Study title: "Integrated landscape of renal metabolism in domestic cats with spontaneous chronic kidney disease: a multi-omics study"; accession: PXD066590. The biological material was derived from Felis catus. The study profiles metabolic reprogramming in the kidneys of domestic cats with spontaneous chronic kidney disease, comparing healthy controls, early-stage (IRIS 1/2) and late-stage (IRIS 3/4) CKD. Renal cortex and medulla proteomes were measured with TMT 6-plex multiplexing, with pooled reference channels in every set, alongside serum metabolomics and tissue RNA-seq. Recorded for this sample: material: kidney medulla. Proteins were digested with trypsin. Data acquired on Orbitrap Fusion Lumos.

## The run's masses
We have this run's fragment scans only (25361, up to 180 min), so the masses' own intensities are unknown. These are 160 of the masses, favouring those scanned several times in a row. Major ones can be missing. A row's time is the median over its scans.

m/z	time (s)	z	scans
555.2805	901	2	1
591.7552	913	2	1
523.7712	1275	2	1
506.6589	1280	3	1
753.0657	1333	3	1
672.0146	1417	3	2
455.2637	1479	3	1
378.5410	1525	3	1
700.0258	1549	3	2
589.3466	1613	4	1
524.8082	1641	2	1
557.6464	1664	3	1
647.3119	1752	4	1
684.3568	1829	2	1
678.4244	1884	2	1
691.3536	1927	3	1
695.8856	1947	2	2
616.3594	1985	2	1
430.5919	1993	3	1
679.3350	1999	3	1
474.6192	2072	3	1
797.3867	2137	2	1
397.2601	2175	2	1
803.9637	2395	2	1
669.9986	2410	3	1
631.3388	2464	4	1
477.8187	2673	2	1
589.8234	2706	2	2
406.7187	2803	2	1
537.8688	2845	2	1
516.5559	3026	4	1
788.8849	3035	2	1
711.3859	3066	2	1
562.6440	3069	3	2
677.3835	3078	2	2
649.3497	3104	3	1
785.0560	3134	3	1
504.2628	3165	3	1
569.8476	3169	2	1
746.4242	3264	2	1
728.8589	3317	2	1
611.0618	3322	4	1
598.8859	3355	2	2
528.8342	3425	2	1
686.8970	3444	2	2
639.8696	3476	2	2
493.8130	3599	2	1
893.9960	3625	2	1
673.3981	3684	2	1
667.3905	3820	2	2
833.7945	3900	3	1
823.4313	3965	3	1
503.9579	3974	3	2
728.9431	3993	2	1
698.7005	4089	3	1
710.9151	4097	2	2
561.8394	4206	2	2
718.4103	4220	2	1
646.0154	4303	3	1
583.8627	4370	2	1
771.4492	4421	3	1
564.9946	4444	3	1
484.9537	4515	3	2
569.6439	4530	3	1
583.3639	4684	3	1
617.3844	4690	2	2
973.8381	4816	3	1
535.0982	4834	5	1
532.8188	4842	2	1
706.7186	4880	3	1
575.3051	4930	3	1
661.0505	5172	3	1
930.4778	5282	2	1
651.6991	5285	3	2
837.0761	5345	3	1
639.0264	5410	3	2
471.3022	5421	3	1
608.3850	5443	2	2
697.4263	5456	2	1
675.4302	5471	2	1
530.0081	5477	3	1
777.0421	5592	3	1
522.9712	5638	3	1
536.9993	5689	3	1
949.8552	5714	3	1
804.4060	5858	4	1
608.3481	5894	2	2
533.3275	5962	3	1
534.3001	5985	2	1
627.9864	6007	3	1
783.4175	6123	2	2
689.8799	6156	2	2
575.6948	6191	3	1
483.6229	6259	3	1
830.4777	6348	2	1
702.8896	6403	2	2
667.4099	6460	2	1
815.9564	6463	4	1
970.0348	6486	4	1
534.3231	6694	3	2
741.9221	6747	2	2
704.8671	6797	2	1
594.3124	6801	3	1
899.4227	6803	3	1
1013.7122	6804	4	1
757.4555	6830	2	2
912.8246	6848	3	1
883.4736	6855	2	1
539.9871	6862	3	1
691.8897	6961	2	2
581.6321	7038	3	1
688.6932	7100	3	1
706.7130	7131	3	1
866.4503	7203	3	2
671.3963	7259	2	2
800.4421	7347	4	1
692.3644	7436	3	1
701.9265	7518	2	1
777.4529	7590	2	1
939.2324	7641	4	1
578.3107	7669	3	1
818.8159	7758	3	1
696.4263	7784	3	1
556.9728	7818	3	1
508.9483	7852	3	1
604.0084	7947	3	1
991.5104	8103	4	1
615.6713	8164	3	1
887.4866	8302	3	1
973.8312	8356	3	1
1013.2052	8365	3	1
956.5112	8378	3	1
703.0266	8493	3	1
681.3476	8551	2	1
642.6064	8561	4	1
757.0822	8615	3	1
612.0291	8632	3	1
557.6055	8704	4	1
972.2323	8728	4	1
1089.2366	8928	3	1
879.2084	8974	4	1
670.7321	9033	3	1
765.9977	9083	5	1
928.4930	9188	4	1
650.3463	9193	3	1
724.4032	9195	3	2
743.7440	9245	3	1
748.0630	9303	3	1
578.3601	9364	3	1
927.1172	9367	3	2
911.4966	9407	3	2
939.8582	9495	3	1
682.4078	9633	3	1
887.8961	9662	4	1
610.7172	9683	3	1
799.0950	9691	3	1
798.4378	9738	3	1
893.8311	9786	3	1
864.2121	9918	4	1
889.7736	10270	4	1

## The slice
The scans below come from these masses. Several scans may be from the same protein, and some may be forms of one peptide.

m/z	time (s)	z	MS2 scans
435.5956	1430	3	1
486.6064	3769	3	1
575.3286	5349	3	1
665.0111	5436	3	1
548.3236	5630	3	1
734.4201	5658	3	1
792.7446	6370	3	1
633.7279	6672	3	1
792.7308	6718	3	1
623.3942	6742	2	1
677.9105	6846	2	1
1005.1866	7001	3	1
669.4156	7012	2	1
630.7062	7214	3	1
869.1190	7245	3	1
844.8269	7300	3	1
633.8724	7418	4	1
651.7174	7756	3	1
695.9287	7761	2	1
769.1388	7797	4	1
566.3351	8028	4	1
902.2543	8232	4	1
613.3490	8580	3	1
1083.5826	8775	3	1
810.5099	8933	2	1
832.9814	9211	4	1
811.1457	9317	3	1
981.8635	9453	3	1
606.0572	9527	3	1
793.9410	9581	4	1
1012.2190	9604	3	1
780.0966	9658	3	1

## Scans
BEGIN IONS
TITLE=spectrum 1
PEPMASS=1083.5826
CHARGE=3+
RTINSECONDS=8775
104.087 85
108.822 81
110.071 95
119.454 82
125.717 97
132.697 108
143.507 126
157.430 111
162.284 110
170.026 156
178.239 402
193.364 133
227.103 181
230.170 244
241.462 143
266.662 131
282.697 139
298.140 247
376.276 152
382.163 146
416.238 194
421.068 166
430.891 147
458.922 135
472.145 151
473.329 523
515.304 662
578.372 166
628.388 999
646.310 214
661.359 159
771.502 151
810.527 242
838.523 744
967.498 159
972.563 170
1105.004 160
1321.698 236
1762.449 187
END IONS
Leading candidate: (tmt)-GEVLPLPEANFPSFSLPDHSNALNPK(tmt)
How sure: 90%
Source protein: Histidine-rich glycoprotein (HRG, A0ABI7ZG80)
Fragment ions: [(110.071, "imm(H)"), (227.103, "internal-PE"), (230.170, "cleaved tag"), (298.140, "internal-PEA"), (376.276, "y1"), (416.238, "b2"), (473.329, "y2"), (515.304, "b3"), (628.388, "b4"), (661.359, "y10++"), (771.502, "y5"), (810.527, "a6"), (838.523, "b6"), (972.563, "y7"), (1321.698, "y10")]

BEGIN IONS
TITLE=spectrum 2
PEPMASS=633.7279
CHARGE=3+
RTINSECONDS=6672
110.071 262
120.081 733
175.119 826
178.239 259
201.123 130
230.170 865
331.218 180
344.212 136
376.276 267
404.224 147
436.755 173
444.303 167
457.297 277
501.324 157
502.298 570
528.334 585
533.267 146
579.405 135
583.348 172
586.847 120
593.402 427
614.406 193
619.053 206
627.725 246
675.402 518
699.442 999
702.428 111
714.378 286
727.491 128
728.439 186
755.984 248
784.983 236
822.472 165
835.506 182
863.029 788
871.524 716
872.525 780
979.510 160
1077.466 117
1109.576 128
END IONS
Leading candidate: (tmt)-TIGILTK(tmt)PDLVDR
How sure: 99%
Source protein: Interferon-induced GTP-binding protein Mx1 (MX1, A0ABI7XYM1)
Fragment ions: [(175.119, "y1"), (230.170, "cleaved tag"), (331.218, "b1"), (444.303, "b2"), (501.324, "b3"), (502.298, "y4"), (586.847, "y8++"), (593.402, "b7++"), (614.406, "b4"), (627.725, "p-H2O+++"), (699.442, "b9++"), (714.378, "y6"), (727.491, "b5"), (728.439, "y11++"), (755.984, "b10++"), (784.983, "y12++"), (863.029, "b12++")]

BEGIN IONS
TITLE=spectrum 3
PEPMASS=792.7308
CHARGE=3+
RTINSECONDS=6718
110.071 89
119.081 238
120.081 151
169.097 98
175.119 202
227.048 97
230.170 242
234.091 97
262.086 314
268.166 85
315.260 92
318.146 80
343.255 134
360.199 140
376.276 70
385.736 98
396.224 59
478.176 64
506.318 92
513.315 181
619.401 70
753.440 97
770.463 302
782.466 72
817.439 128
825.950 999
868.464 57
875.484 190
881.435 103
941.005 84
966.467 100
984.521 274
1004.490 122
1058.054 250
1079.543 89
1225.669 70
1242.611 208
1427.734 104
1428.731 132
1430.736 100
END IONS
Leading candidate: TC(cam)FSMVPAVQQELDTRPQLR
How sure: 90%
Source protein: Isochorismatase domain containing 2 (A0ABI7ZZQ1)
Fragment ions: [(120.081, "imm(F)"), (169.097, "internal-PA"), (175.119, "y1"), (234.091, "a2"), (262.086, "b2"), (268.166, "internal-VPA"), (318.146, "internal-SMV"), (385.736, "y6++"), (396.224, "internal-PAVQ"), (478.176, "b4-H2O"), (513.315, "y4"), (753.440, "y6-NH3"), (770.463, "y6"), (817.439, "y14-NH3++"), (825.950, "y14++"), (868.464, "y7-NH3"), (875.484, "y15++"), (941.005, "y16++"), (984.521, "y17++"), (1058.054, "y18++")]

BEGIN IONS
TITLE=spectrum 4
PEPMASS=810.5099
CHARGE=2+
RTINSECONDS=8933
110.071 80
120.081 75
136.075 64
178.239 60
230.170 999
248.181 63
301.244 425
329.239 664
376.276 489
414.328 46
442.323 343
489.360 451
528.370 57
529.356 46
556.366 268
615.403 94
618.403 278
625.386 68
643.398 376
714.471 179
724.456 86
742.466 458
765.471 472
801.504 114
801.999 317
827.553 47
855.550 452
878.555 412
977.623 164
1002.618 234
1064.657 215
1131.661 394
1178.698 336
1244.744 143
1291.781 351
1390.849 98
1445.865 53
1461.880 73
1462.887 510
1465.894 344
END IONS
Leading candidate: (tmt)-VLNSVLFELK(tmt)
How sure: 99%
Source protein: Angiotensinogen (AGT, A0ABI7XUA2)
Fragment ions: [(120.081, "imm(F)"), (230.170, "cleaved tag"), (301.244, "a1"), (329.239, "b1"), (376.276, "y1"), (414.328, "a2"), (442.323, "b2"), (489.360, "y2"), (528.370, "a3"), (556.366, "b3"), (615.403, "a4"), (618.403, "y3"), (625.386, "b4-H2O"), (643.398, "b4"), (714.471, "a5"), (724.456, "b5-H2O"), (742.466, "b5"), (765.471, "y4"), (801.504, "p-H2O++"), (801.999, "p-NH3++"), (827.553, "a6"), (855.550, "b6"), (878.555, "y5"), (977.623, "y6"), (1002.618, "b7"), (1064.657, "y7"), (1131.661, "b8"), (1178.698, "y8"), (1244.744, "b9"), (1291.781, "y9")]

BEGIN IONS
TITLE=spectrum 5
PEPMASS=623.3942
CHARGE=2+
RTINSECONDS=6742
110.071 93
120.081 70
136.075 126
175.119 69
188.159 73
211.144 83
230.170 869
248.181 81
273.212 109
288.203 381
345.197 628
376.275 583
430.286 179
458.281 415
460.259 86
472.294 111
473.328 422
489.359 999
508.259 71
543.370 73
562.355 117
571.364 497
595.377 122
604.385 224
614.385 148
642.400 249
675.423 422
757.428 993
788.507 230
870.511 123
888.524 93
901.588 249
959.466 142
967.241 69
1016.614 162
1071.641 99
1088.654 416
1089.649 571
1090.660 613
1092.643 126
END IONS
Leading candidate: (tmt)-DLIADLK(tmt)
How sure: 99%
Source protein: Annexin (ANXA6, A0ABI7Y8N5)
Fragment ions: [(230.170, "cleaved tag"), (345.197, "b1"), (376.275, "y1"), (430.286, "a2"), (458.281, "b2"), (489.359, "y2"), (543.370, "a3"), (571.364, "b3"), (604.385, "y3"), (614.385, "p-H2O++"), (642.400, "b4"), (675.423, "y4"), (757.428, "b5"), (788.507, "y5"), (870.511, "b6"), (901.588, "y6")]

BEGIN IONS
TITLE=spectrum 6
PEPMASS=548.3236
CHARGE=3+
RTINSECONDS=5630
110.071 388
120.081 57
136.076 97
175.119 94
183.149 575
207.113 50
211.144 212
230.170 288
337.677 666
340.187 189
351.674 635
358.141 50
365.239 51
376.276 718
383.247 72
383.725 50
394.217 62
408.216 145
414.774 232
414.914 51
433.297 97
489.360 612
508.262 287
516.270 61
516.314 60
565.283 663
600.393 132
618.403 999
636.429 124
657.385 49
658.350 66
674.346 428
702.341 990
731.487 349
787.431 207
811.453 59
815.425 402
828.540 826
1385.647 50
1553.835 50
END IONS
Leading candidate: (tmt)-YDGHLPIEIK(tmt)
How sure: 99%
Source protein: Nicotinamide phosphoribosyltransferase (NAMPT, A0ABI7XB65)
Fragment ions: [(110.071, "imm(H)"), (136.076, "imm(Y)"), (183.149, "internal-LP-CO"), (211.144, "internal-LP"), (230.170, "cleaved tag"), (340.187, "internal-PIE"), (351.674, "b4++"), (365.239, "a1"), (376.276, "y1"), (408.216, "b5++"), (414.774, "y5++"), (489.360, "y2"), (508.262, "b2"), (565.283, "b3"), (600.393, "y3-H2O"), (618.403, "y3"), (674.346, "a4"), (702.341, "b4"), (731.487, "y4"), (787.431, "a5"), (815.425, "b5"), (828.540, "y5")]

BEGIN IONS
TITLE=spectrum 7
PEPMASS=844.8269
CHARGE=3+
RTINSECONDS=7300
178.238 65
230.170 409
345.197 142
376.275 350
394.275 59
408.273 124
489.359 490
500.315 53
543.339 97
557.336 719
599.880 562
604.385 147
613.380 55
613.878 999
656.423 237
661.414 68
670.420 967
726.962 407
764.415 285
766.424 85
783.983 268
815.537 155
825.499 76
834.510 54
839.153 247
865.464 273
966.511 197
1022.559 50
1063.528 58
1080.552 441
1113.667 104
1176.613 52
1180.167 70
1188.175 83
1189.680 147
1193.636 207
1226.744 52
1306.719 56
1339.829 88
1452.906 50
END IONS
Leading candidate: (tmt)-DLK(tmt)PSNLLINTTC(cam)DLK(tmt)
How sure: 99%
Source protein: Mitogen-activated protein kinase (MAPK3, A0ABI7ZVT5)
Fragment ions: [(230.170, "cleaved tag"), (345.197, "b1"), (376.275, "y1"), (408.273, "b3++"), (489.359, "y2"), (500.315, "b5++"), (557.336, "b6++"), (604.385, "y3"), (613.878, "b7++"), (661.414, "b8-H2O++"), (670.420, "b8++"), (726.962, "b9++"), (764.415, "y4"), (783.983, "b10++"), (815.537, "b3"), (825.499, "b11-H2O++"), (834.510, "b11++"), (839.153, "p-NH3+++"), (865.464, "y5"), (966.511, "y6"), (1022.559, "b14++"), (1063.528, "y7-NH3"), (1080.552, "y7"), (1113.667, "b6"), (1176.613, "y8-NH3"), (1193.636, "y8"), (1226.744, "b7"), (1306.719, "y9"), (1339.829, "b8"), (1452.906, "b9")]

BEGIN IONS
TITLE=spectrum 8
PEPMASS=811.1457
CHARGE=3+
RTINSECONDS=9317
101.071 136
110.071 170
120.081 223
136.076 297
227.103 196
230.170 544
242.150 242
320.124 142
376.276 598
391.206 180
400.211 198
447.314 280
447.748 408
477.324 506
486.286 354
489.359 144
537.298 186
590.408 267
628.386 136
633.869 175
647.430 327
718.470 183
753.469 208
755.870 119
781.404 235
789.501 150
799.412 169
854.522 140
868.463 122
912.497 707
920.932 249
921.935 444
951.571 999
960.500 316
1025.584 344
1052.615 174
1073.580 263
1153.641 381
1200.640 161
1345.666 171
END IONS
Leading candidate: (tmt)-QQPESLLQLLTPTYITK(tmt)
How sure: 99%
Source protein: Ubiquitin-like protease family profile domain-containing protein (SENP8, A0ABI7ZS23)
Fragment ions: [(101.071, "imm(Q)"), (136.076, "imm(Y)"), (227.103, "internal-PE"), (230.170, "cleaved tag"), (242.150, "internal-LQ"), (376.276, "y1"), (477.324, "y2"), (486.286, "b2"), (590.408, "y3"), (753.469, "y4"), (781.404, "b5-H2O"), (799.412, "b5"), (854.522, "y5"), (912.497, "b6"), (951.571, "y6"), (1025.584, "b7"), (1052.615, "y7"), (1153.641, "b8")]

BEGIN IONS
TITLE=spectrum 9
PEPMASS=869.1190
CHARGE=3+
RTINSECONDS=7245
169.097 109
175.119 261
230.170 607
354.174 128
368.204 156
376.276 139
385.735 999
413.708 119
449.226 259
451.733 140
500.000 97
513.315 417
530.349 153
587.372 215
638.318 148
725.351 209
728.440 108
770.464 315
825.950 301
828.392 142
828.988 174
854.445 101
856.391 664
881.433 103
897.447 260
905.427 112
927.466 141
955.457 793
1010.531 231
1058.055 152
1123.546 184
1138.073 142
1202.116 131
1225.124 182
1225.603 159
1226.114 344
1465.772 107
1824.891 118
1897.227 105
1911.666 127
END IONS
Relative to scan 3, this peptide measures about 229.16 Da heavier. Recurring here: scan 3's y1, y4, y6, y6++, y14++ and y18++.
Leading candidate: (tmt)-TC(cam)FSMVPAVQQELDTRPQLR
How sure: 99%
Source protein: Isochorismatase domain containing 2 (A0ABI7ZZQ1)
Fragment ions: [(169.097, "internal-PA"), (175.119, "y1"), (230.170, "cleaved tag"), (385.735, "y6++"), (513.315, "y4"), (638.318, "b3"), (725.351, "b4"), (770.464, "y6"), (825.950, "y14++"), (828.392, "a5"), (856.391, "b5"), (927.466, "a6"), (955.457, "b6"), (1058.055, "y18++"), (1123.546, "b8"), (1138.073, "y19++"), (1465.772, "y12-NH3")]
Likely also present: (tmt)-HIDC(cam)AAIYGNETEIGEALK(tmt)ENVGPGK(tmt) (4+, m/z 868.96): y1 376.276, y3 530.349, y4 587.372, b6 897.447, b7 1010.531

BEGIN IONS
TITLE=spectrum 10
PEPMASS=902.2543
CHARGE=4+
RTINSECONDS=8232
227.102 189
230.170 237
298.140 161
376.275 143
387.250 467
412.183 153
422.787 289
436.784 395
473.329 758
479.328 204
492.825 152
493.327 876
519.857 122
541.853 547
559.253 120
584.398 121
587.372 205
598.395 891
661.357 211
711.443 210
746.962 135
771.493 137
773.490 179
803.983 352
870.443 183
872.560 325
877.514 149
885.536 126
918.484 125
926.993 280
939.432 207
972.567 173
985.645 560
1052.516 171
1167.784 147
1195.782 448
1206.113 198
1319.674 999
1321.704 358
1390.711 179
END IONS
Against scan 1, the neutral mass is about 357.26 Da heavier. Recurring here: that scan's y1, y2, y5, y7, y10 and y10++. Moved by the same mass: scan 1's b2 to 773.490 (b3 here), b3 to 872.560 (b4 here), b4 to 985.645 (b5 here), b6 to 1195.782 (b7 here).
Leading candidate: (tmt)-K(tmt)GEVLPLPEANFPSFSLPDHSNALNPK(tmt)
How sure: 99%
Source protein: Histidine-rich glycoprotein (HRG, A0ABI7ZG80)
Fragment ions: [(227.102, "internal-PE"), (230.170, "cleaved tag"), (298.140, "internal-PEA"), (376.275, "y1"), (387.250, "b3++"), (412.183, "internal-PEAN"), (436.784, "b4++"), (473.329, "y2"), (493.327, "b5++"), (541.853, "b6++"), (559.253, "internal-PEANF"), (587.372, "y3"), (598.395, "b7++"), (661.357, "y10++"), (711.443, "b9++"), (746.962, "b10++"), (771.493, "y5"), (773.490, "b3"), (803.983, "b11++"), (872.560, "b4"), (877.514, "b12++"), (885.536, "y6"), (918.484, "y15-NH3++"), (926.993, "y15++"), (972.567, "y7"), (985.645, "b5"), (1167.784, "a7"), (1195.782, "b7"), (1206.113, "y20++"), (1321.704, "y10")]

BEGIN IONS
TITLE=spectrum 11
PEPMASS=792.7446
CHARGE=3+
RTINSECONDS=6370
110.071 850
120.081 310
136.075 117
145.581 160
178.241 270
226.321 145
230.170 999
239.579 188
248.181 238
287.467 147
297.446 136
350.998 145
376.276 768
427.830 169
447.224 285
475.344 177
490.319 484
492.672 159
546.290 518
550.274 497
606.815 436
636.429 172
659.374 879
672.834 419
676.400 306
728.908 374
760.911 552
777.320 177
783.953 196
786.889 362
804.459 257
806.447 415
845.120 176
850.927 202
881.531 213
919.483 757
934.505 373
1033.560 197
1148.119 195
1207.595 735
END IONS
Leading candidate: (tmt)-GC(cam)VIFQGTDHIDQWNK(tmt)
How sure: 99%
Source protein: Stress-activated protein kinase JNK (MAPK9, A0ABI7YLL8)
Fragment ions: [(110.071, "imm(H)"), (120.081, "imm(F)"), (230.170, "cleaved tag"), (376.276, "y1"), (447.224, "b2"), (490.319, "y2"), (546.290, "b3"), (659.374, "b4"), (672.834, "b10++"), (676.400, "y3"), (786.889, "b12++"), (804.459, "y4"), (806.447, "b5"), (850.927, "b13++"), (919.483, "y5"), (934.505, "b6"), (1207.595, "b9")]

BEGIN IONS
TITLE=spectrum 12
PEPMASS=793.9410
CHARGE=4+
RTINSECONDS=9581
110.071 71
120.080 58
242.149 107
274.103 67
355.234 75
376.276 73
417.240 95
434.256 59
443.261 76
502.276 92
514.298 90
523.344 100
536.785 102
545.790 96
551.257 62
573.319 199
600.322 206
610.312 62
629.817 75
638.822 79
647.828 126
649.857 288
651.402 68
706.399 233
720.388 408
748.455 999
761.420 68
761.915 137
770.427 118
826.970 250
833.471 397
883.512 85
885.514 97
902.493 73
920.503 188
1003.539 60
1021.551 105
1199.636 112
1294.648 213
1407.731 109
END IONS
Leading candidate: (tmt)-QSGAFLSTSEGLILQLVGDAAHPQFK(tmt)
How sure: 99%
Source protein: Isochorismatase domain containing 2 (A0ABI7ZZQ1)
Fragment ions: [(110.071, "imm(H)"), (120.080, "imm(F)"), (242.149, "internal-LQ"), (274.103, "internal-SEG"), (355.234, "internal-ILQ"), (376.276, "y1"), (443.261, "y5++"), (514.298, "y7++"), (523.344, "y2"), (573.319, "b4"), (600.322, "y9++"), (649.857, "y10++"), (651.402, "y3"), (706.399, "y11++"), (720.388, "b5"), (748.455, "y4"), (761.420, "y12-H2O++"), (761.915, "y12-NH3++"), (770.427, "y12++"), (826.970, "y13++"), (833.471, "b6"), (883.512, "y14++"), (885.514, "y5"), (902.493, "b7-H2O"), (920.503, "b7"), (1003.539, "b8-H2O"), (1021.551, "b8"), (1199.636, "y9"), (1294.648, "b11"), (1407.731, "b12")]

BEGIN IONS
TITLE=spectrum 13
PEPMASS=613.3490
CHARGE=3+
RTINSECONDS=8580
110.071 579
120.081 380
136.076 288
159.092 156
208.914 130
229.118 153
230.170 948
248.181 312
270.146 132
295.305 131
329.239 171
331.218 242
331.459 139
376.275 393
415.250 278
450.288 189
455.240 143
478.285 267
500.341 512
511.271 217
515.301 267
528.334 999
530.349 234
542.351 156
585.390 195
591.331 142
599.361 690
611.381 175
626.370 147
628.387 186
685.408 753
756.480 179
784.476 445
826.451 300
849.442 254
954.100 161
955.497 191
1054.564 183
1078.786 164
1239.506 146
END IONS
Leading candidate: (tmt)-GDLIGVVETLTHQAR
How sure: 99%
Source protein: Patatin like phospholipase domain containing 7 (PNPLA7, A0ABI8AN80)
Fragment ions: [(110.071, "imm(H)"), (230.170, "cleaved tag"), (511.271, "y4"), (515.301, "b3"), (628.387, "b4"), (685.408, "b5"), (756.480, "a6"), (784.476, "b6"), (826.451, "y7"), (955.497, "y8"), (1054.564, "y9")]

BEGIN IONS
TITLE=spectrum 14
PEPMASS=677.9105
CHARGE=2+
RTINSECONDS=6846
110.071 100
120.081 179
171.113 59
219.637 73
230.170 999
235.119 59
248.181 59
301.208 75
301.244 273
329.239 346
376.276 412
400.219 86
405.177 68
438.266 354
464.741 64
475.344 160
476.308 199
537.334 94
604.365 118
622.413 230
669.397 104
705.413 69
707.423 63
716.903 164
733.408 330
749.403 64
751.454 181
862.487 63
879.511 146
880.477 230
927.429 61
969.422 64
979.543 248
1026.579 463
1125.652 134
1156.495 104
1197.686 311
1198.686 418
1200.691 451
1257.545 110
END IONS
Leading candidate: (tmt)-VFQEFVK(tmt)
How sure: 99%
Source protein: Annexin (ANXA6, A0ABI7Y8N5)
Fragment ions: [(120.081, "imm(F)"), (230.170, "cleaved tag"), (301.244, "a1"), (329.239, "b1"), (376.276, "y1"), (405.177, "internal-FQE"), (475.344, "y2"), (476.308, "b2"), (604.365, "b3"), (622.413, "y3"), (669.397, "p-NH3++"), (705.413, "a4"), (733.408, "b4"), (751.454, "y4"), (862.487, "y5-NH3"), (879.511, "y5"), (880.477, "b5"), (979.543, "b6"), (1026.579, "y6")]

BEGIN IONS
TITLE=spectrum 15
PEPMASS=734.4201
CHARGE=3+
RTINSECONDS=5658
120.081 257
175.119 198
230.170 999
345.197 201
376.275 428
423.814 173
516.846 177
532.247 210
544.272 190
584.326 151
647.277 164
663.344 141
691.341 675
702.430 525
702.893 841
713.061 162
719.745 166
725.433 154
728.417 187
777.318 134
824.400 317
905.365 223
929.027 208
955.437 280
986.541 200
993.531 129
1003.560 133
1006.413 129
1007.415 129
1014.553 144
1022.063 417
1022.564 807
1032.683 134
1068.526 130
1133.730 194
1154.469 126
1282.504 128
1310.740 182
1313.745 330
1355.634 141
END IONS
Leading candidate: (tmt)-DYTSGAMLTGELK(tmt)K(tmt)
How sure: 99%
Source protein: Tryptophan--tRNA ligase, cytoplasmic (WARS1, A0ABI7XNA1)
Fragment ions: [(230.170, "cleaved tag"), (345.197, "b1"), (376.275, "y1"), (423.814, "y3++"), (516.846, "y5++"), (728.417, "p-H2O+++"), (824.400, "b6"), (929.027, "y13++"), (955.437, "b7"), (1032.683, "y5"), (1068.526, "b8"), (1133.730, "y6"), (1355.634, "b11")]

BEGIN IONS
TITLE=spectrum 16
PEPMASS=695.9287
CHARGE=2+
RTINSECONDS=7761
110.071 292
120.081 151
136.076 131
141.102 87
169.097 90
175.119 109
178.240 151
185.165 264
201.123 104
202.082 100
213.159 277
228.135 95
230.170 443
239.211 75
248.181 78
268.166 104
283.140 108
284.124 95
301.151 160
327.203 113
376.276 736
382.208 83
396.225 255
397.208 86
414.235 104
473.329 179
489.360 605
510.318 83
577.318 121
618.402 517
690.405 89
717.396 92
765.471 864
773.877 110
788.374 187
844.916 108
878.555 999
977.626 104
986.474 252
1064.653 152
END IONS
Relative to scan 4, this peptide measures about 229.16 Da lighter. The peaks in common include scan 4's y1, y2, y3, y4, y5, y6 and y7. Shifted by that mass: scan 4's b2 to 213.159, b3 to 327.203, b4 to 414.235.
Leading candidate: VLNSVLFELK(tmt)
How sure: 99%
Source protein: Angiotensinogen (AGT, A0ABI7XUA2)
Fragment ions: [(120.081, "imm(F)"), (185.165, "a2"), (202.082, "internal-NS"), (213.159, "b2"), (228.135, "internal-LN"), (230.170, "cleaved tag"), (283.140, "internal-NSV-H2O"), (301.151, "internal-NSV"), (327.203, "b3"), (376.276, "y1"), (396.225, "b4-H2O"), (397.208, "b4-NH3"), (414.235, "b4"), (489.360, "y2"), (618.402, "y3"), (765.471, "y4"), (878.555, "y5"), (977.626, "y6"), (1064.653, "y7")]

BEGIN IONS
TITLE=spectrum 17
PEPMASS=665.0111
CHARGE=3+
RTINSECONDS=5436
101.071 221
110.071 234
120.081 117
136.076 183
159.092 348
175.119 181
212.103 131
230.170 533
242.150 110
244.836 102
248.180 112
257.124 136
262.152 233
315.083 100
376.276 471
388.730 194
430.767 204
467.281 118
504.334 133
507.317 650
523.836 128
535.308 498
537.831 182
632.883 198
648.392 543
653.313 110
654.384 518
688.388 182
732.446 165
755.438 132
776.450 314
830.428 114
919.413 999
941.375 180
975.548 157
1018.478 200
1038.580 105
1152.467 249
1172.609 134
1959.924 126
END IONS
Leading candidate: (tmt)-FSALQQAVPTENTDSR
How sure: 90%
Source protein: Eukaryotic translation initiation factor 4 gamma 1 (EIF4G1, A0ABI7YJP0)
Fragment ions: [(101.071, "imm(Q)"), (120.081, "imm(F)"), (175.119, "y1"), (230.170, "cleaved tag"), (262.152, "y2"), (507.317, "a3"), (535.308, "b3"), (648.392, "b4"), (776.450, "b5"), (919.413, "y8"), (975.548, "b7"), (1018.478, "y9")]

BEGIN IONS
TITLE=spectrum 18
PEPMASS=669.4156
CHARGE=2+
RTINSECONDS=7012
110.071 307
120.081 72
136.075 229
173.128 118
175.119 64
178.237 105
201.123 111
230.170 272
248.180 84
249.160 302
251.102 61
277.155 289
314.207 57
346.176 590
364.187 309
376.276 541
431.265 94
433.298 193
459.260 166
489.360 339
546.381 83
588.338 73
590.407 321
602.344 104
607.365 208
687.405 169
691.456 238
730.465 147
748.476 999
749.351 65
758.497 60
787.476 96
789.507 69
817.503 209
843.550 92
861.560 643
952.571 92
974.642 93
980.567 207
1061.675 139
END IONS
Leading candidate: LYSILGTTLK(tmt)
How sure: 99%
Source protein: WD repeat domain 1 (WDR1, A0ABI7ZXA9)
Fragment ions: [(136.075, "imm(Y)"), (173.128, "internal-SI-CO"), (201.123, "internal-SI"), (230.170, "cleaved tag"), (249.160, "a2"), (251.102, "internal-YS"), (277.155, "b2"), (314.207, "internal-SIL"), (346.176, "b3-H2O"), (364.187, "b3"), (376.276, "y1"), (459.260, "b4-H2O"), (489.360, "y2"), (590.407, "y3"), (691.456, "y4"), (730.465, "y5-H2O"), (748.476, "y5"), (843.550, "y6-H2O"), (861.560, "y6"), (974.642, "y7"), (1061.675, "y8")]

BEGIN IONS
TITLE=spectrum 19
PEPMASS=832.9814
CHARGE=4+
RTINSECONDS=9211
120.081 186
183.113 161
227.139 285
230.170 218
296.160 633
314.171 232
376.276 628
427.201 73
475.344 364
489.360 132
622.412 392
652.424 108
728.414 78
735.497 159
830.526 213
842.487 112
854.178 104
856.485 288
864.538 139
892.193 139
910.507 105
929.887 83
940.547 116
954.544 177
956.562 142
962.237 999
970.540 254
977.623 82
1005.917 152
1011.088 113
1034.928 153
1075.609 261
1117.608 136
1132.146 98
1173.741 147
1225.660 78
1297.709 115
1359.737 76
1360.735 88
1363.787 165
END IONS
Leading candidate: (ac)-ALSMPLNGLK(tmt)EEDK(tmt)EPVIELFVK(tmt)
How sure: 99%
Source protein: Chloride intracellular channel protein (CLIC4, A0ABI8AD37)
Fragment ions: [(120.081, "imm(F)"), (227.139, "b2"), (230.170, "cleaved tag"), (296.160, "b3-H2O"), (314.171, "b3"), (376.276, "y1"), (427.201, "b4-H2O"), (475.344, "y2"), (622.412, "y3"), (735.497, "y4"), (830.526, "y10++"), (854.178, "y16+++"), (864.538, "y5"), (892.193, "y17+++"), (929.887, "y18+++"), (962.237, "y19+++"), (977.623, "y6"), (1005.917, "y20+++"), (1034.928, "y21+++"), (1173.741, "y8"), (1297.709, "b19++")]

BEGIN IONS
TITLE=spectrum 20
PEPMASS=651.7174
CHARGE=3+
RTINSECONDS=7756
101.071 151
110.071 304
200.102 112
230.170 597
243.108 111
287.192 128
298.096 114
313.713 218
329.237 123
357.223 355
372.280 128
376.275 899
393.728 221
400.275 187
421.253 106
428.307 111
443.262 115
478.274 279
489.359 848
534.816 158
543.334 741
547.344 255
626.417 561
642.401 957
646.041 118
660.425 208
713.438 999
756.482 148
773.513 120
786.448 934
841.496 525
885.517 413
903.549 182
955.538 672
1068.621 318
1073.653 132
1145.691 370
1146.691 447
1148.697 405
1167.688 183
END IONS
Leading candidate: (tmt)-VVDVAQNLVC(cam)HLK(tmt)
How sure: 99%
Source protein: Interferon-induced GTP-binding protein Mx1 (MX1, A0ABI7XYM1)
Fragment ions: [(101.071, "imm(Q)"), (110.071, "imm(H)"), (200.102, "internal-AQ"), (230.170, "cleaved tag"), (243.108, "internal-QN"), (298.096, "internal-C(cam)H"), (313.713, "y3++"), (329.237, "b1"), (376.275, "y1"), (393.728, "y4++"), (428.307, "b2"), (443.262, "y5++"), (489.359, "y2"), (543.334, "b3"), (626.417, "y3"), (642.401, "b4"), (646.041, "p-NH3+++"), (713.438, "b5"), (786.448, "y4"), (841.496, "b6"), (885.517, "y5"), (955.538, "b7"), (1068.621, "b8"), (1167.688, "b9")]

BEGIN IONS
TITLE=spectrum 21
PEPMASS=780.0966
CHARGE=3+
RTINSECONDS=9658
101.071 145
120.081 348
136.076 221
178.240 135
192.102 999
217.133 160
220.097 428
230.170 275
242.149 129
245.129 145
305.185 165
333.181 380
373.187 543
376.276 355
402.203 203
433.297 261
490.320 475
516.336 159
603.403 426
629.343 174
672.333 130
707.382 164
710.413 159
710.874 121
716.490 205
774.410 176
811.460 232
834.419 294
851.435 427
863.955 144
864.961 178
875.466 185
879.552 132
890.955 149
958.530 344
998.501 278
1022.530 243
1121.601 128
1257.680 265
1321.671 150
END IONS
Leading candidate: (tmt)-YEETVFYGLQYILNK(tmt)
How sure: 99%
Source protein: Nicotinamide phosphoribosyltransferase (NAMPT, A0ABI7XB65)
Fragment ions: [(101.071, "imm(Q)"), (120.081, "imm(F)"), (136.076, "imm(Y)"), (230.170, "cleaved tag"), (376.276, "y1"), (490.320, "y2"), (603.403, "y3"), (716.490, "y4"), (851.435, "b5"), (879.552, "y5"), (998.501, "b6")]

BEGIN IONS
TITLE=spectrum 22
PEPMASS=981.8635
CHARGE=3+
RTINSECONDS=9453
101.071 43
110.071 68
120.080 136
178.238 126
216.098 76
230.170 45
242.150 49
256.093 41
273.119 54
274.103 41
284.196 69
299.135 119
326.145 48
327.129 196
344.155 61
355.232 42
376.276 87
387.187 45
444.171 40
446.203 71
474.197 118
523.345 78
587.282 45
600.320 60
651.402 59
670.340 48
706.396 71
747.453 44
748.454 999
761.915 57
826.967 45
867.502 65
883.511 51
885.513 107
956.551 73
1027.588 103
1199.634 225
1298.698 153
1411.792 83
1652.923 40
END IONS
Relative to scan 12, this peptide measures about 229.17 Da lighter. The peaks in common include scan 12's y3, y4, y5, y9, y9++, y11++, y13++ and y14++. Moved by the same mass: that scan's b4 to 344.155.
Leading candidate: QSGAFLSTSEGLILQLVGDAAHPQFK(tmt)
How sure: 99%
Source protein: Isochorismatase domain containing 2 (A0ABI7ZZQ1)
Fragment ions: [(101.071, "a1"), (110.071, "imm(H)"), (120.080, "imm(F)"), (216.098, "b2"), (230.170, "cleaved tag"), (242.150, "internal-LQ"), (256.093, "b3-NH3"), (273.119, "b3"), (274.103, "internal-SEG"), (284.196, "internal-GLI"), (326.145, "b4-H2O"), (327.129, "b4-NH3"), (344.155, "b4"), (355.232, "internal-ILQ"), (376.276, "y1"), (387.187, "internal-SEGL"), (474.197, "b5-NH3"), (523.345, "y2"), (587.282, "b6-NH3"), (600.320, "y9++"), (651.402, "y3"), (706.396, "y11++"), (748.454, "y4"), (761.915, "y12-NH3++"), (826.967, "y13++"), (883.511, "y14++"), (885.513, "y5"), (956.551, "y6"), (1027.588, "y7"), (1199.634, "y9"), (1298.698, "y10"), (1411.792, "y11"), (1652.923, "y13")]

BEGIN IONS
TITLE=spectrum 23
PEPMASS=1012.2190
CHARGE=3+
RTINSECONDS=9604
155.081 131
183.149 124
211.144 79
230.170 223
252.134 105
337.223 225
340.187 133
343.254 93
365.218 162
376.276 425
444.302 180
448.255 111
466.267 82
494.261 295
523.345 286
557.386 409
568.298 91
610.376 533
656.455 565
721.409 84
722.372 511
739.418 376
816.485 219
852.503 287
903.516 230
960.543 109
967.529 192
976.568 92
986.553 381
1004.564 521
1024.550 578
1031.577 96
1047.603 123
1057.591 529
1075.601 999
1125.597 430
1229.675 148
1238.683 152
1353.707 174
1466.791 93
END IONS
Leading candidate: (tmt)-LTLVC(cam)STAPGPLELDLTGDLESFK(tmt)
How sure: 99%
Source protein: Rho GDP-dissociation inhibitor 1 (ARHGDIA, A0ABI7YR66)
Fragment ions: [(155.081, "internal-PG"), (183.149, "internal-PL-CO"), (211.144, "internal-PL"), (230.170, "cleaved tag"), (252.134, "internal-PGP"), (340.187, "internal-PLE"), (343.254, "b1"), (365.218, "internal-PGPL"), (376.276, "y1"), (444.302, "b2"), (494.261, "internal-PGPLE"), (523.345, "y2"), (557.386, "b3"), (568.298, "internal-PLELD"), (610.376, "y3"), (656.455, "b4"), (721.409, "y4-H2O"), (739.418, "y4"), (816.485, "b5"), (852.503, "y5"), (903.516, "b6"), (967.529, "y6"), (976.568, "a7"), (986.553, "b7-H2O"), (1004.564, "b7"), (1024.550, "y7"), (1047.603, "a8"), (1057.591, "b8-H2O"), (1075.601, "b8"), (1125.597, "y8"), (1229.675, "b10"), (1238.683, "y9"), (1353.707, "y10"), (1466.791, "y11")]

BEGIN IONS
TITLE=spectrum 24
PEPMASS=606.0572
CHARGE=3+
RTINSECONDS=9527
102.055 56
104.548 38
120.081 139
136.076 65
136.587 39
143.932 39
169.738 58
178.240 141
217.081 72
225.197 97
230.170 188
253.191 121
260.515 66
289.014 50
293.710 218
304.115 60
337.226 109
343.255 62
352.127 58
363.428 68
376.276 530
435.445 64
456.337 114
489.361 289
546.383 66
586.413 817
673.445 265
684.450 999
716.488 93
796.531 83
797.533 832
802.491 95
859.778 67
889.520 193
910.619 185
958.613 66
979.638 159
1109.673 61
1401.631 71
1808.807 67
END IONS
Leading candidate: unidentified

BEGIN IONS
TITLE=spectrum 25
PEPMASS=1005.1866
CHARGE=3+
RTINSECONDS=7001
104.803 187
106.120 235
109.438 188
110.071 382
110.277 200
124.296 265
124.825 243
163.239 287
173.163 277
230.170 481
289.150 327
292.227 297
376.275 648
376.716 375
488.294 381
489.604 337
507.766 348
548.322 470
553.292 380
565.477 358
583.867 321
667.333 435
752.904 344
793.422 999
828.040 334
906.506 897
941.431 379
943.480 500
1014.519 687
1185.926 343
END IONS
Leading candidate: (tmt)-AHDGGIYAISWSPDGTHLLSASGDK(tmt)
How sure: 90%
Source protein: WD repeat domain 1 (WDR1, A0ABI7ZXA9)
Fragment ions: [(110.071, "imm(H)"), (230.170, "cleaved tag"), (376.275, "y1"), (507.766, "b8++"), (548.322, "y3"), (553.292, "b3"), (667.333, "b5"), (793.422, "y6"), (906.506, "y7"), (943.480, "b7"), (1014.519, "b8")]

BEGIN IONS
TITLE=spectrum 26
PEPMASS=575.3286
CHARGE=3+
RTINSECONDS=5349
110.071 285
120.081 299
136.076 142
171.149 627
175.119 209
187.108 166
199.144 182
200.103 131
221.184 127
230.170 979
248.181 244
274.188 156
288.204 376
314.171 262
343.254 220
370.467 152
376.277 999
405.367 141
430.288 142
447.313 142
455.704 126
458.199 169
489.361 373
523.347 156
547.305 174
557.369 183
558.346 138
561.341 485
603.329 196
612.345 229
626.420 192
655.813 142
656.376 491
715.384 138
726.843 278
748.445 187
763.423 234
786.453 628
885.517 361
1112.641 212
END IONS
Against scan 20, this peptide measures about 229.17 Da lighter. The peaks in common include that scan's y1, y2, y3, y4 and y5. Shifted by that mass: scan 20's b2 to 199.144, b3 to 314.171.
Leading candidate: VVDVAQNLVC(cam)HLK(tmt)
How sure: 99%
Source protein: Interferon-induced GTP-binding protein Mx1 (MX1, A0ABI7XYM1)
Fragment ions: [(110.071, "imm(H)"), (171.149, "a2"), (199.144, "b2"), (200.103, "internal-AQ"), (230.170, "cleaved tag"), (314.171, "b3"), (376.277, "y1"), (489.361, "y2"), (626.420, "y3"), (656.376, "y9++"), (763.423, "y11++"), (786.453, "y4"), (885.517, "y5"), (1112.641, "y7")]

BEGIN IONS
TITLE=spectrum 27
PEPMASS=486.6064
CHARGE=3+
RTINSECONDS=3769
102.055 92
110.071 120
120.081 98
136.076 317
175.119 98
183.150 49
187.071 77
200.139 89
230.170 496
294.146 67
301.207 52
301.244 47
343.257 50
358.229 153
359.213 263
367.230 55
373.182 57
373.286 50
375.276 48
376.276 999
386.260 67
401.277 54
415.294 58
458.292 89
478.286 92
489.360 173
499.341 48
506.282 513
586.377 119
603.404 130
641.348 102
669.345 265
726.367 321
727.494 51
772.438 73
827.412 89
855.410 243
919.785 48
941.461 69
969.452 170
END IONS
Leading candidate: (tmt)-EFYGENIK(tmt)
How sure: 99%
Source protein: Aldehyde dehydrogenase (ALDH3A2, A0ABI7XY13)
Fragment ions: [(102.055, "imm(E)"), (120.081, "imm(F)"), (136.076, "imm(Y)"), (187.071, "internal-GE"), (230.170, "cleaved tag"), (359.213, "b1"), (376.276, "y1"), (478.286, "a2"), (489.360, "y2"), (506.282, "b2"), (586.377, "y3-NH3"), (603.404, "y3"), (641.348, "a3"), (669.345, "b3"), (726.367, "b4"), (772.438, "y5-NH3"), (827.412, "a5"), (855.410, "b5"), (941.461, "a6"), (969.452, "b6")]

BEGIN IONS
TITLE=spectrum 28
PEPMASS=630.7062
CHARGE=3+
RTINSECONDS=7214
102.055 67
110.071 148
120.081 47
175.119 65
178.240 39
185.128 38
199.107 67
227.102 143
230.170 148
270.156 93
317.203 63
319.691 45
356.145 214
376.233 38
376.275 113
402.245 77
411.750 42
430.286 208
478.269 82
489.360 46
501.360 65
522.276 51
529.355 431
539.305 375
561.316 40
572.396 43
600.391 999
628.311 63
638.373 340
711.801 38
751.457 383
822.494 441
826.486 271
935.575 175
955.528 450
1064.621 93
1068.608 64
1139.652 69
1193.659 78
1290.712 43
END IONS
Leading candidate: (tmt)-SLVAPEELALVHNLR
How sure: 99%
Source protein: Small ribosomal subunit protein mS29 (DAP3, A0ABI7WXA9)
Fragment ions: [(102.055, "imm(E)"), (110.071, "imm(H)"), (175.119, "y1"), (185.128, "internal-LA"), (199.107, "internal-PE-CO"), (227.102, "internal-PE"), (230.170, "cleaved tag"), (270.156, "y4++"), (317.203, "b1"), (319.691, "y5++"), (356.145, "internal-PEE"), (376.233, "y6++"), (402.245, "y3"), (411.750, "y7++"), (430.286, "b2"), (501.360, "a3"), (522.276, "y4-NH3"), (529.355, "b3"), (539.305, "y4"), (572.396, "a4"), (600.391, "b4"), (638.373, "y5"), (751.457, "y6"), (822.494, "y7"), (826.486, "b6"), (935.575, "y8"), (955.528, "b7"), (1064.621, "y9"), (1068.608, "b8"), (1139.652, "b9"), (1193.659, "y10"), (1290.712, "y11")]

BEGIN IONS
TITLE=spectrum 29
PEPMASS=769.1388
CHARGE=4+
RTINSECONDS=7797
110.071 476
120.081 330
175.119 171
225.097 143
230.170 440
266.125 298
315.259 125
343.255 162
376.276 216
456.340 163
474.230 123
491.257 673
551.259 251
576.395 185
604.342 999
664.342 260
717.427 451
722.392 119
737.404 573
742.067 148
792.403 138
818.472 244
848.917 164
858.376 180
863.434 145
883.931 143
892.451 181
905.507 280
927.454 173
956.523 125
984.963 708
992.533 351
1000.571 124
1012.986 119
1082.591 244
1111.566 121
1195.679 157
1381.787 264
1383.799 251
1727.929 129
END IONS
Leading candidate: HQVEGLQATFSGVHSFQDLSSTILTQSR
How sure: 99%
Source protein: Perilipin (PLIN3, A0ABI8AS21)
Fragment ions: [(110.071, "imm(H)"), (120.081, "imm(F)"), (175.119, "y1"), (225.097, "internal-HS"), (266.125, "b2"), (474.230, "y4-NH3"), (491.257, "y4"), (551.259, "b5"), (604.342, "y5"), (664.342, "b6"), (717.427, "y6"), (792.403, "b7"), (818.472, "y7"), (863.434, "b8"), (905.507, "y8"), (927.454, "b17++"), (984.963, "b18++"), (992.533, "y9"), (1111.566, "b10")]

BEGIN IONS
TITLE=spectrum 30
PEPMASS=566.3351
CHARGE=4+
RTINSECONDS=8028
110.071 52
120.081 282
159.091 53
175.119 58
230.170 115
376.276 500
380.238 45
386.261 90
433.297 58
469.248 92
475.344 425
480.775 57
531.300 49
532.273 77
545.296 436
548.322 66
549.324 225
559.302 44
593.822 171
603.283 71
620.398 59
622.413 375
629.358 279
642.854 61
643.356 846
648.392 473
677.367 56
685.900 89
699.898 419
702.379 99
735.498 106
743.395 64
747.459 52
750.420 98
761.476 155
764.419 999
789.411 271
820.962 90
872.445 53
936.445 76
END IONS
Relative to scan 19, the neutral mass is about 1066.59 Da lighter. Recurring here: that scan's y1, y2, y3 and y4. Shifted by that mass, divided by the ion's charge: scan 19's b19++ to 764.419 (b9++ here).
Leading candidate: (tmt)-EEDK(tmt)EPVIELFVK(tmt)
How sure: 99%
Source protein: Chloride intracellular channel protein (CLIC4, A0ABI8AD37)
Fragment ions: [(120.081, "imm(F)"), (230.170, "cleaved tag"), (376.276, "y1"), (475.344, "y2"), (480.775, "b4++"), (545.296, "b5++"), (593.822, "b6++"), (603.283, "b3"), (622.413, "y3"), (643.356, "b7++"), (699.898, "b8++"), (735.498, "y4"), (764.419, "b9++"), (820.962, "b10++")]

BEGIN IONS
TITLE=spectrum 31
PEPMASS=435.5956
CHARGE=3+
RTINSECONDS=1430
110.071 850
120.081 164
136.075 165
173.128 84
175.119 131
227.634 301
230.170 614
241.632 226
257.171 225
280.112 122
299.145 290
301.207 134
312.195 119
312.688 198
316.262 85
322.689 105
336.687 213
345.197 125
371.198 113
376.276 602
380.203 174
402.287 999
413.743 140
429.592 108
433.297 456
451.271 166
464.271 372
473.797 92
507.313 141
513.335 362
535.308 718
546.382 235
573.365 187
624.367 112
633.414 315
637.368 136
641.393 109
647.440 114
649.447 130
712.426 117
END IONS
Leading candidate: (tmt)-AYAHSLGK(tmt)
How sure: 99%
Source protein: Perilipin (PLIN3, A0ABI8AS21)
Fragment ions: [(110.071, "imm(H)"), (136.075, "imm(Y)"), (230.170, "cleaved tag"), (301.207, "b1"), (336.687, "b4++"), (371.198, "b5-H2O++"), (376.276, "y1"), (380.203, "b5++"), (429.592, "p-H2O+++"), (433.297, "y2"), (464.271, "b2"), (507.313, "a3"), (535.308, "b3"), (546.382, "y3"), (633.414, "y4")]

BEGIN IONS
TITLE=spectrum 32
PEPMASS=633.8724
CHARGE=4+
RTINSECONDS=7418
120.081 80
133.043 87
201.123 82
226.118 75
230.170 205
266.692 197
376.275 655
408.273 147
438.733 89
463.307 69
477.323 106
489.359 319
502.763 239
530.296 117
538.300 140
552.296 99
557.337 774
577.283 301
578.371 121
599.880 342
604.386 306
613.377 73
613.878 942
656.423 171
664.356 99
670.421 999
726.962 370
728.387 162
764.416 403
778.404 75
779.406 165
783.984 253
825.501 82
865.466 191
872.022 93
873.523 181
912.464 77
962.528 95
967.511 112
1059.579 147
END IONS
The same neutral mass as scan 7, at another charge, but 2 min later. The peaks in common include that scan's b8++, b9++, b10++, y1, y2, y3, y4 and y5.
Leading candidate: (tmt)-DLK(tmt)PSNLLINTTC(cam)DLK(tmt)
How sure: 99%
Source protein: Mitogen-activated protein kinase (MAPK3, A0ABI7ZVT5)
Fragment ions: [(133.043, "imm(C(cam))"), (230.170, "cleaved tag"), (376.275, "y1"), (408.273, "b3++"), (489.359, "y2"), (557.337, "b6++"), (604.386, "y3"), (613.878, "b7++"), (670.421, "b8++"), (726.962, "b9++"), (764.416, "y4"), (783.984, "b10++"), (825.501, "b11-H2O++"), (865.466, "y5")]

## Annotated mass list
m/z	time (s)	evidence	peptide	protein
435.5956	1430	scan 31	(tmt)-AYAHSLGK(tmt)	PLIN3
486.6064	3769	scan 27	(tmt)-EFYGENIK(tmt)	ALDH3A2
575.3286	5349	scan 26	VVDVAQNLVC(cam)HLK(tmt)	MX1
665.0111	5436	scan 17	(tmt)-FSALQQAVPTENTDSR	EIF4G1
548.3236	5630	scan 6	(tmt)-YDGHLPIEIK(tmt)	NAMPT
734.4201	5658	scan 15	(tmt)-DYTSGAMLTGELK(tmt)K(tmt)	WARS1
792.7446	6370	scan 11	(tmt)-GC(cam)VIFQGTDHIDQWNK(tmt)	MAPK9
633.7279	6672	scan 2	(tmt)-TIGILTK(tmt)PDLVDR	MX1
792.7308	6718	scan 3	TC(cam)FSMVPAVQQELDTRPQLR	Isochorismatase domain containing 2 (A0ABI7ZZQ1)
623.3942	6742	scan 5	(tmt)-DLIADLK(tmt)	ANXA6
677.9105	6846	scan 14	(tmt)-VFQEFVK(tmt)	ANXA6
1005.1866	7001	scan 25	(tmt)-AHDGGIYAISWSPDGTHLLSASGDK(tmt)	WDR1
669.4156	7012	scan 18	LYSILGTTLK(tmt)	WDR1
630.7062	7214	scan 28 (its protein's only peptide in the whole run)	(tmt)-SLVAPEELALVHNLR	DAP3 (rests on one peptide)
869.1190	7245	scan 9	(tmt)-TC(cam)FSMVPAVQQELDTRPQLR	Isochorismatase domain containing 2 (A0ABI7ZZQ1)
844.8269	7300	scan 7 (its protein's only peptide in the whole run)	(tmt)-DLK(tmt)PSNLLINTTC(cam)DLK(tmt)	MAPK3 (rests on one peptide)
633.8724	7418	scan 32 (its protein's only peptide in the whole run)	(tmt)-DLK(tmt)PSNLLINTTC(cam)DLK(tmt)	MAPK3 (rests on one peptide)
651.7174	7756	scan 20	(tmt)-VVDVAQNLVC(cam)HLK(tmt)	MX1
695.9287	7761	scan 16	VLNSVLFELK(tmt)	AGT
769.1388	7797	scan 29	HQVEGLQATFSGVHSFQDLSSTILTQSR	PLIN3
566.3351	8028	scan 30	(tmt)-EEDK(tmt)EPVIELFVK(tmt)	CLIC4
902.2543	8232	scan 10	(tmt)-K(tmt)GEVLPLPEANFPSFSLPDHSNALNPK(tmt)	HRG
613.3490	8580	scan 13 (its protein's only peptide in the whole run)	(tmt)-GDLIGVVETLTHQAR	PNPLA7 (rests on one peptide)
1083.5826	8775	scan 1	(tmt)-GEVLPLPEANFPSFSLPDHSNALNPK(tmt)	HRG
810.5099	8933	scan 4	(tmt)-VLNSVLFELK(tmt)	AGT
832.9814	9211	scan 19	(ac)-ALSMPLNGLK(tmt)EEDK(tmt)EPVIELFVK(tmt)	CLIC4
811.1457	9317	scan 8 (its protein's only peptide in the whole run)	(tmt)-QQPESLLQLLTPTYITK(tmt)	SENP8 (rests on one peptide)
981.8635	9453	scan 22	QSGAFLSTSEGLILQLVGDAAHPQFK(tmt)	Isochorismatase domain containing 2 (A0ABI7ZZQ1)
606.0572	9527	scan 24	unassigned	-
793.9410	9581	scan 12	(tmt)-QSGAFLSTSEGLILQLVGDAAHPQFK(tmt)	Isochorismatase domain containing 2 (A0ABI7ZZQ1)
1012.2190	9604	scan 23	(tmt)-LTLVC(cam)STAPGPLELDLTGDLESFK(tmt)	ARHGDIA
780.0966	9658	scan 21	(tmt)-YEETVFYGLQYILNK(tmt)	NAMPT

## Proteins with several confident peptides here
- Scans 1 and 10: 2 peptides of Histidine-rich glycoprotein (HRG, A0ABI7ZG80). These scans cover residues 501-527 of its 571 residues.
- Scans 2, 20 and 26: 2 peptides of Interferon-induced GTP-binding protein Mx1 (MX1, A0ABI7XYM1). These scans cover residues 240-252 and 258-270 of its 726 residues.
- Scans 3, 9, 12 and 22: 2 peptides of Isochorismatase domain containing 2 (A0ABI7ZZQ1). These scans cover residues 82-101 and 152-177 of its 441 residues.
- Scans 5 and 14: 2 peptides of Annexin (ANXA6, A0ABI7Y8N5). These scans cover residues 136-142 and 623-629 of its 734 residues.
- Scans 6 and 21: 2 peptides of Nicotinamide phosphoribosyltransferase (NAMPT, A0ABI7XB65). These scans cover residues 79-93 and 133-142 of its 516 residues.
- Scans 18 and 25: 2 peptides of WD repeat domain 1 (WDR1, A0ABI7ZXA9). These scans cover residues 232-256 and 471-480 of its 606 residues.
- Scans 19 and 30: 2 peptides of Chloride intracellular channel protein (CLIC4, A0ABI8AD37). These scans cover residues 2-24 of its 253 residues.
- Scans 29 and 31: 2 peptides of Perilipin (PLIN3, A0ABI8AS21). These scans cover residues 260-267 and 374-401 of its 444 residues.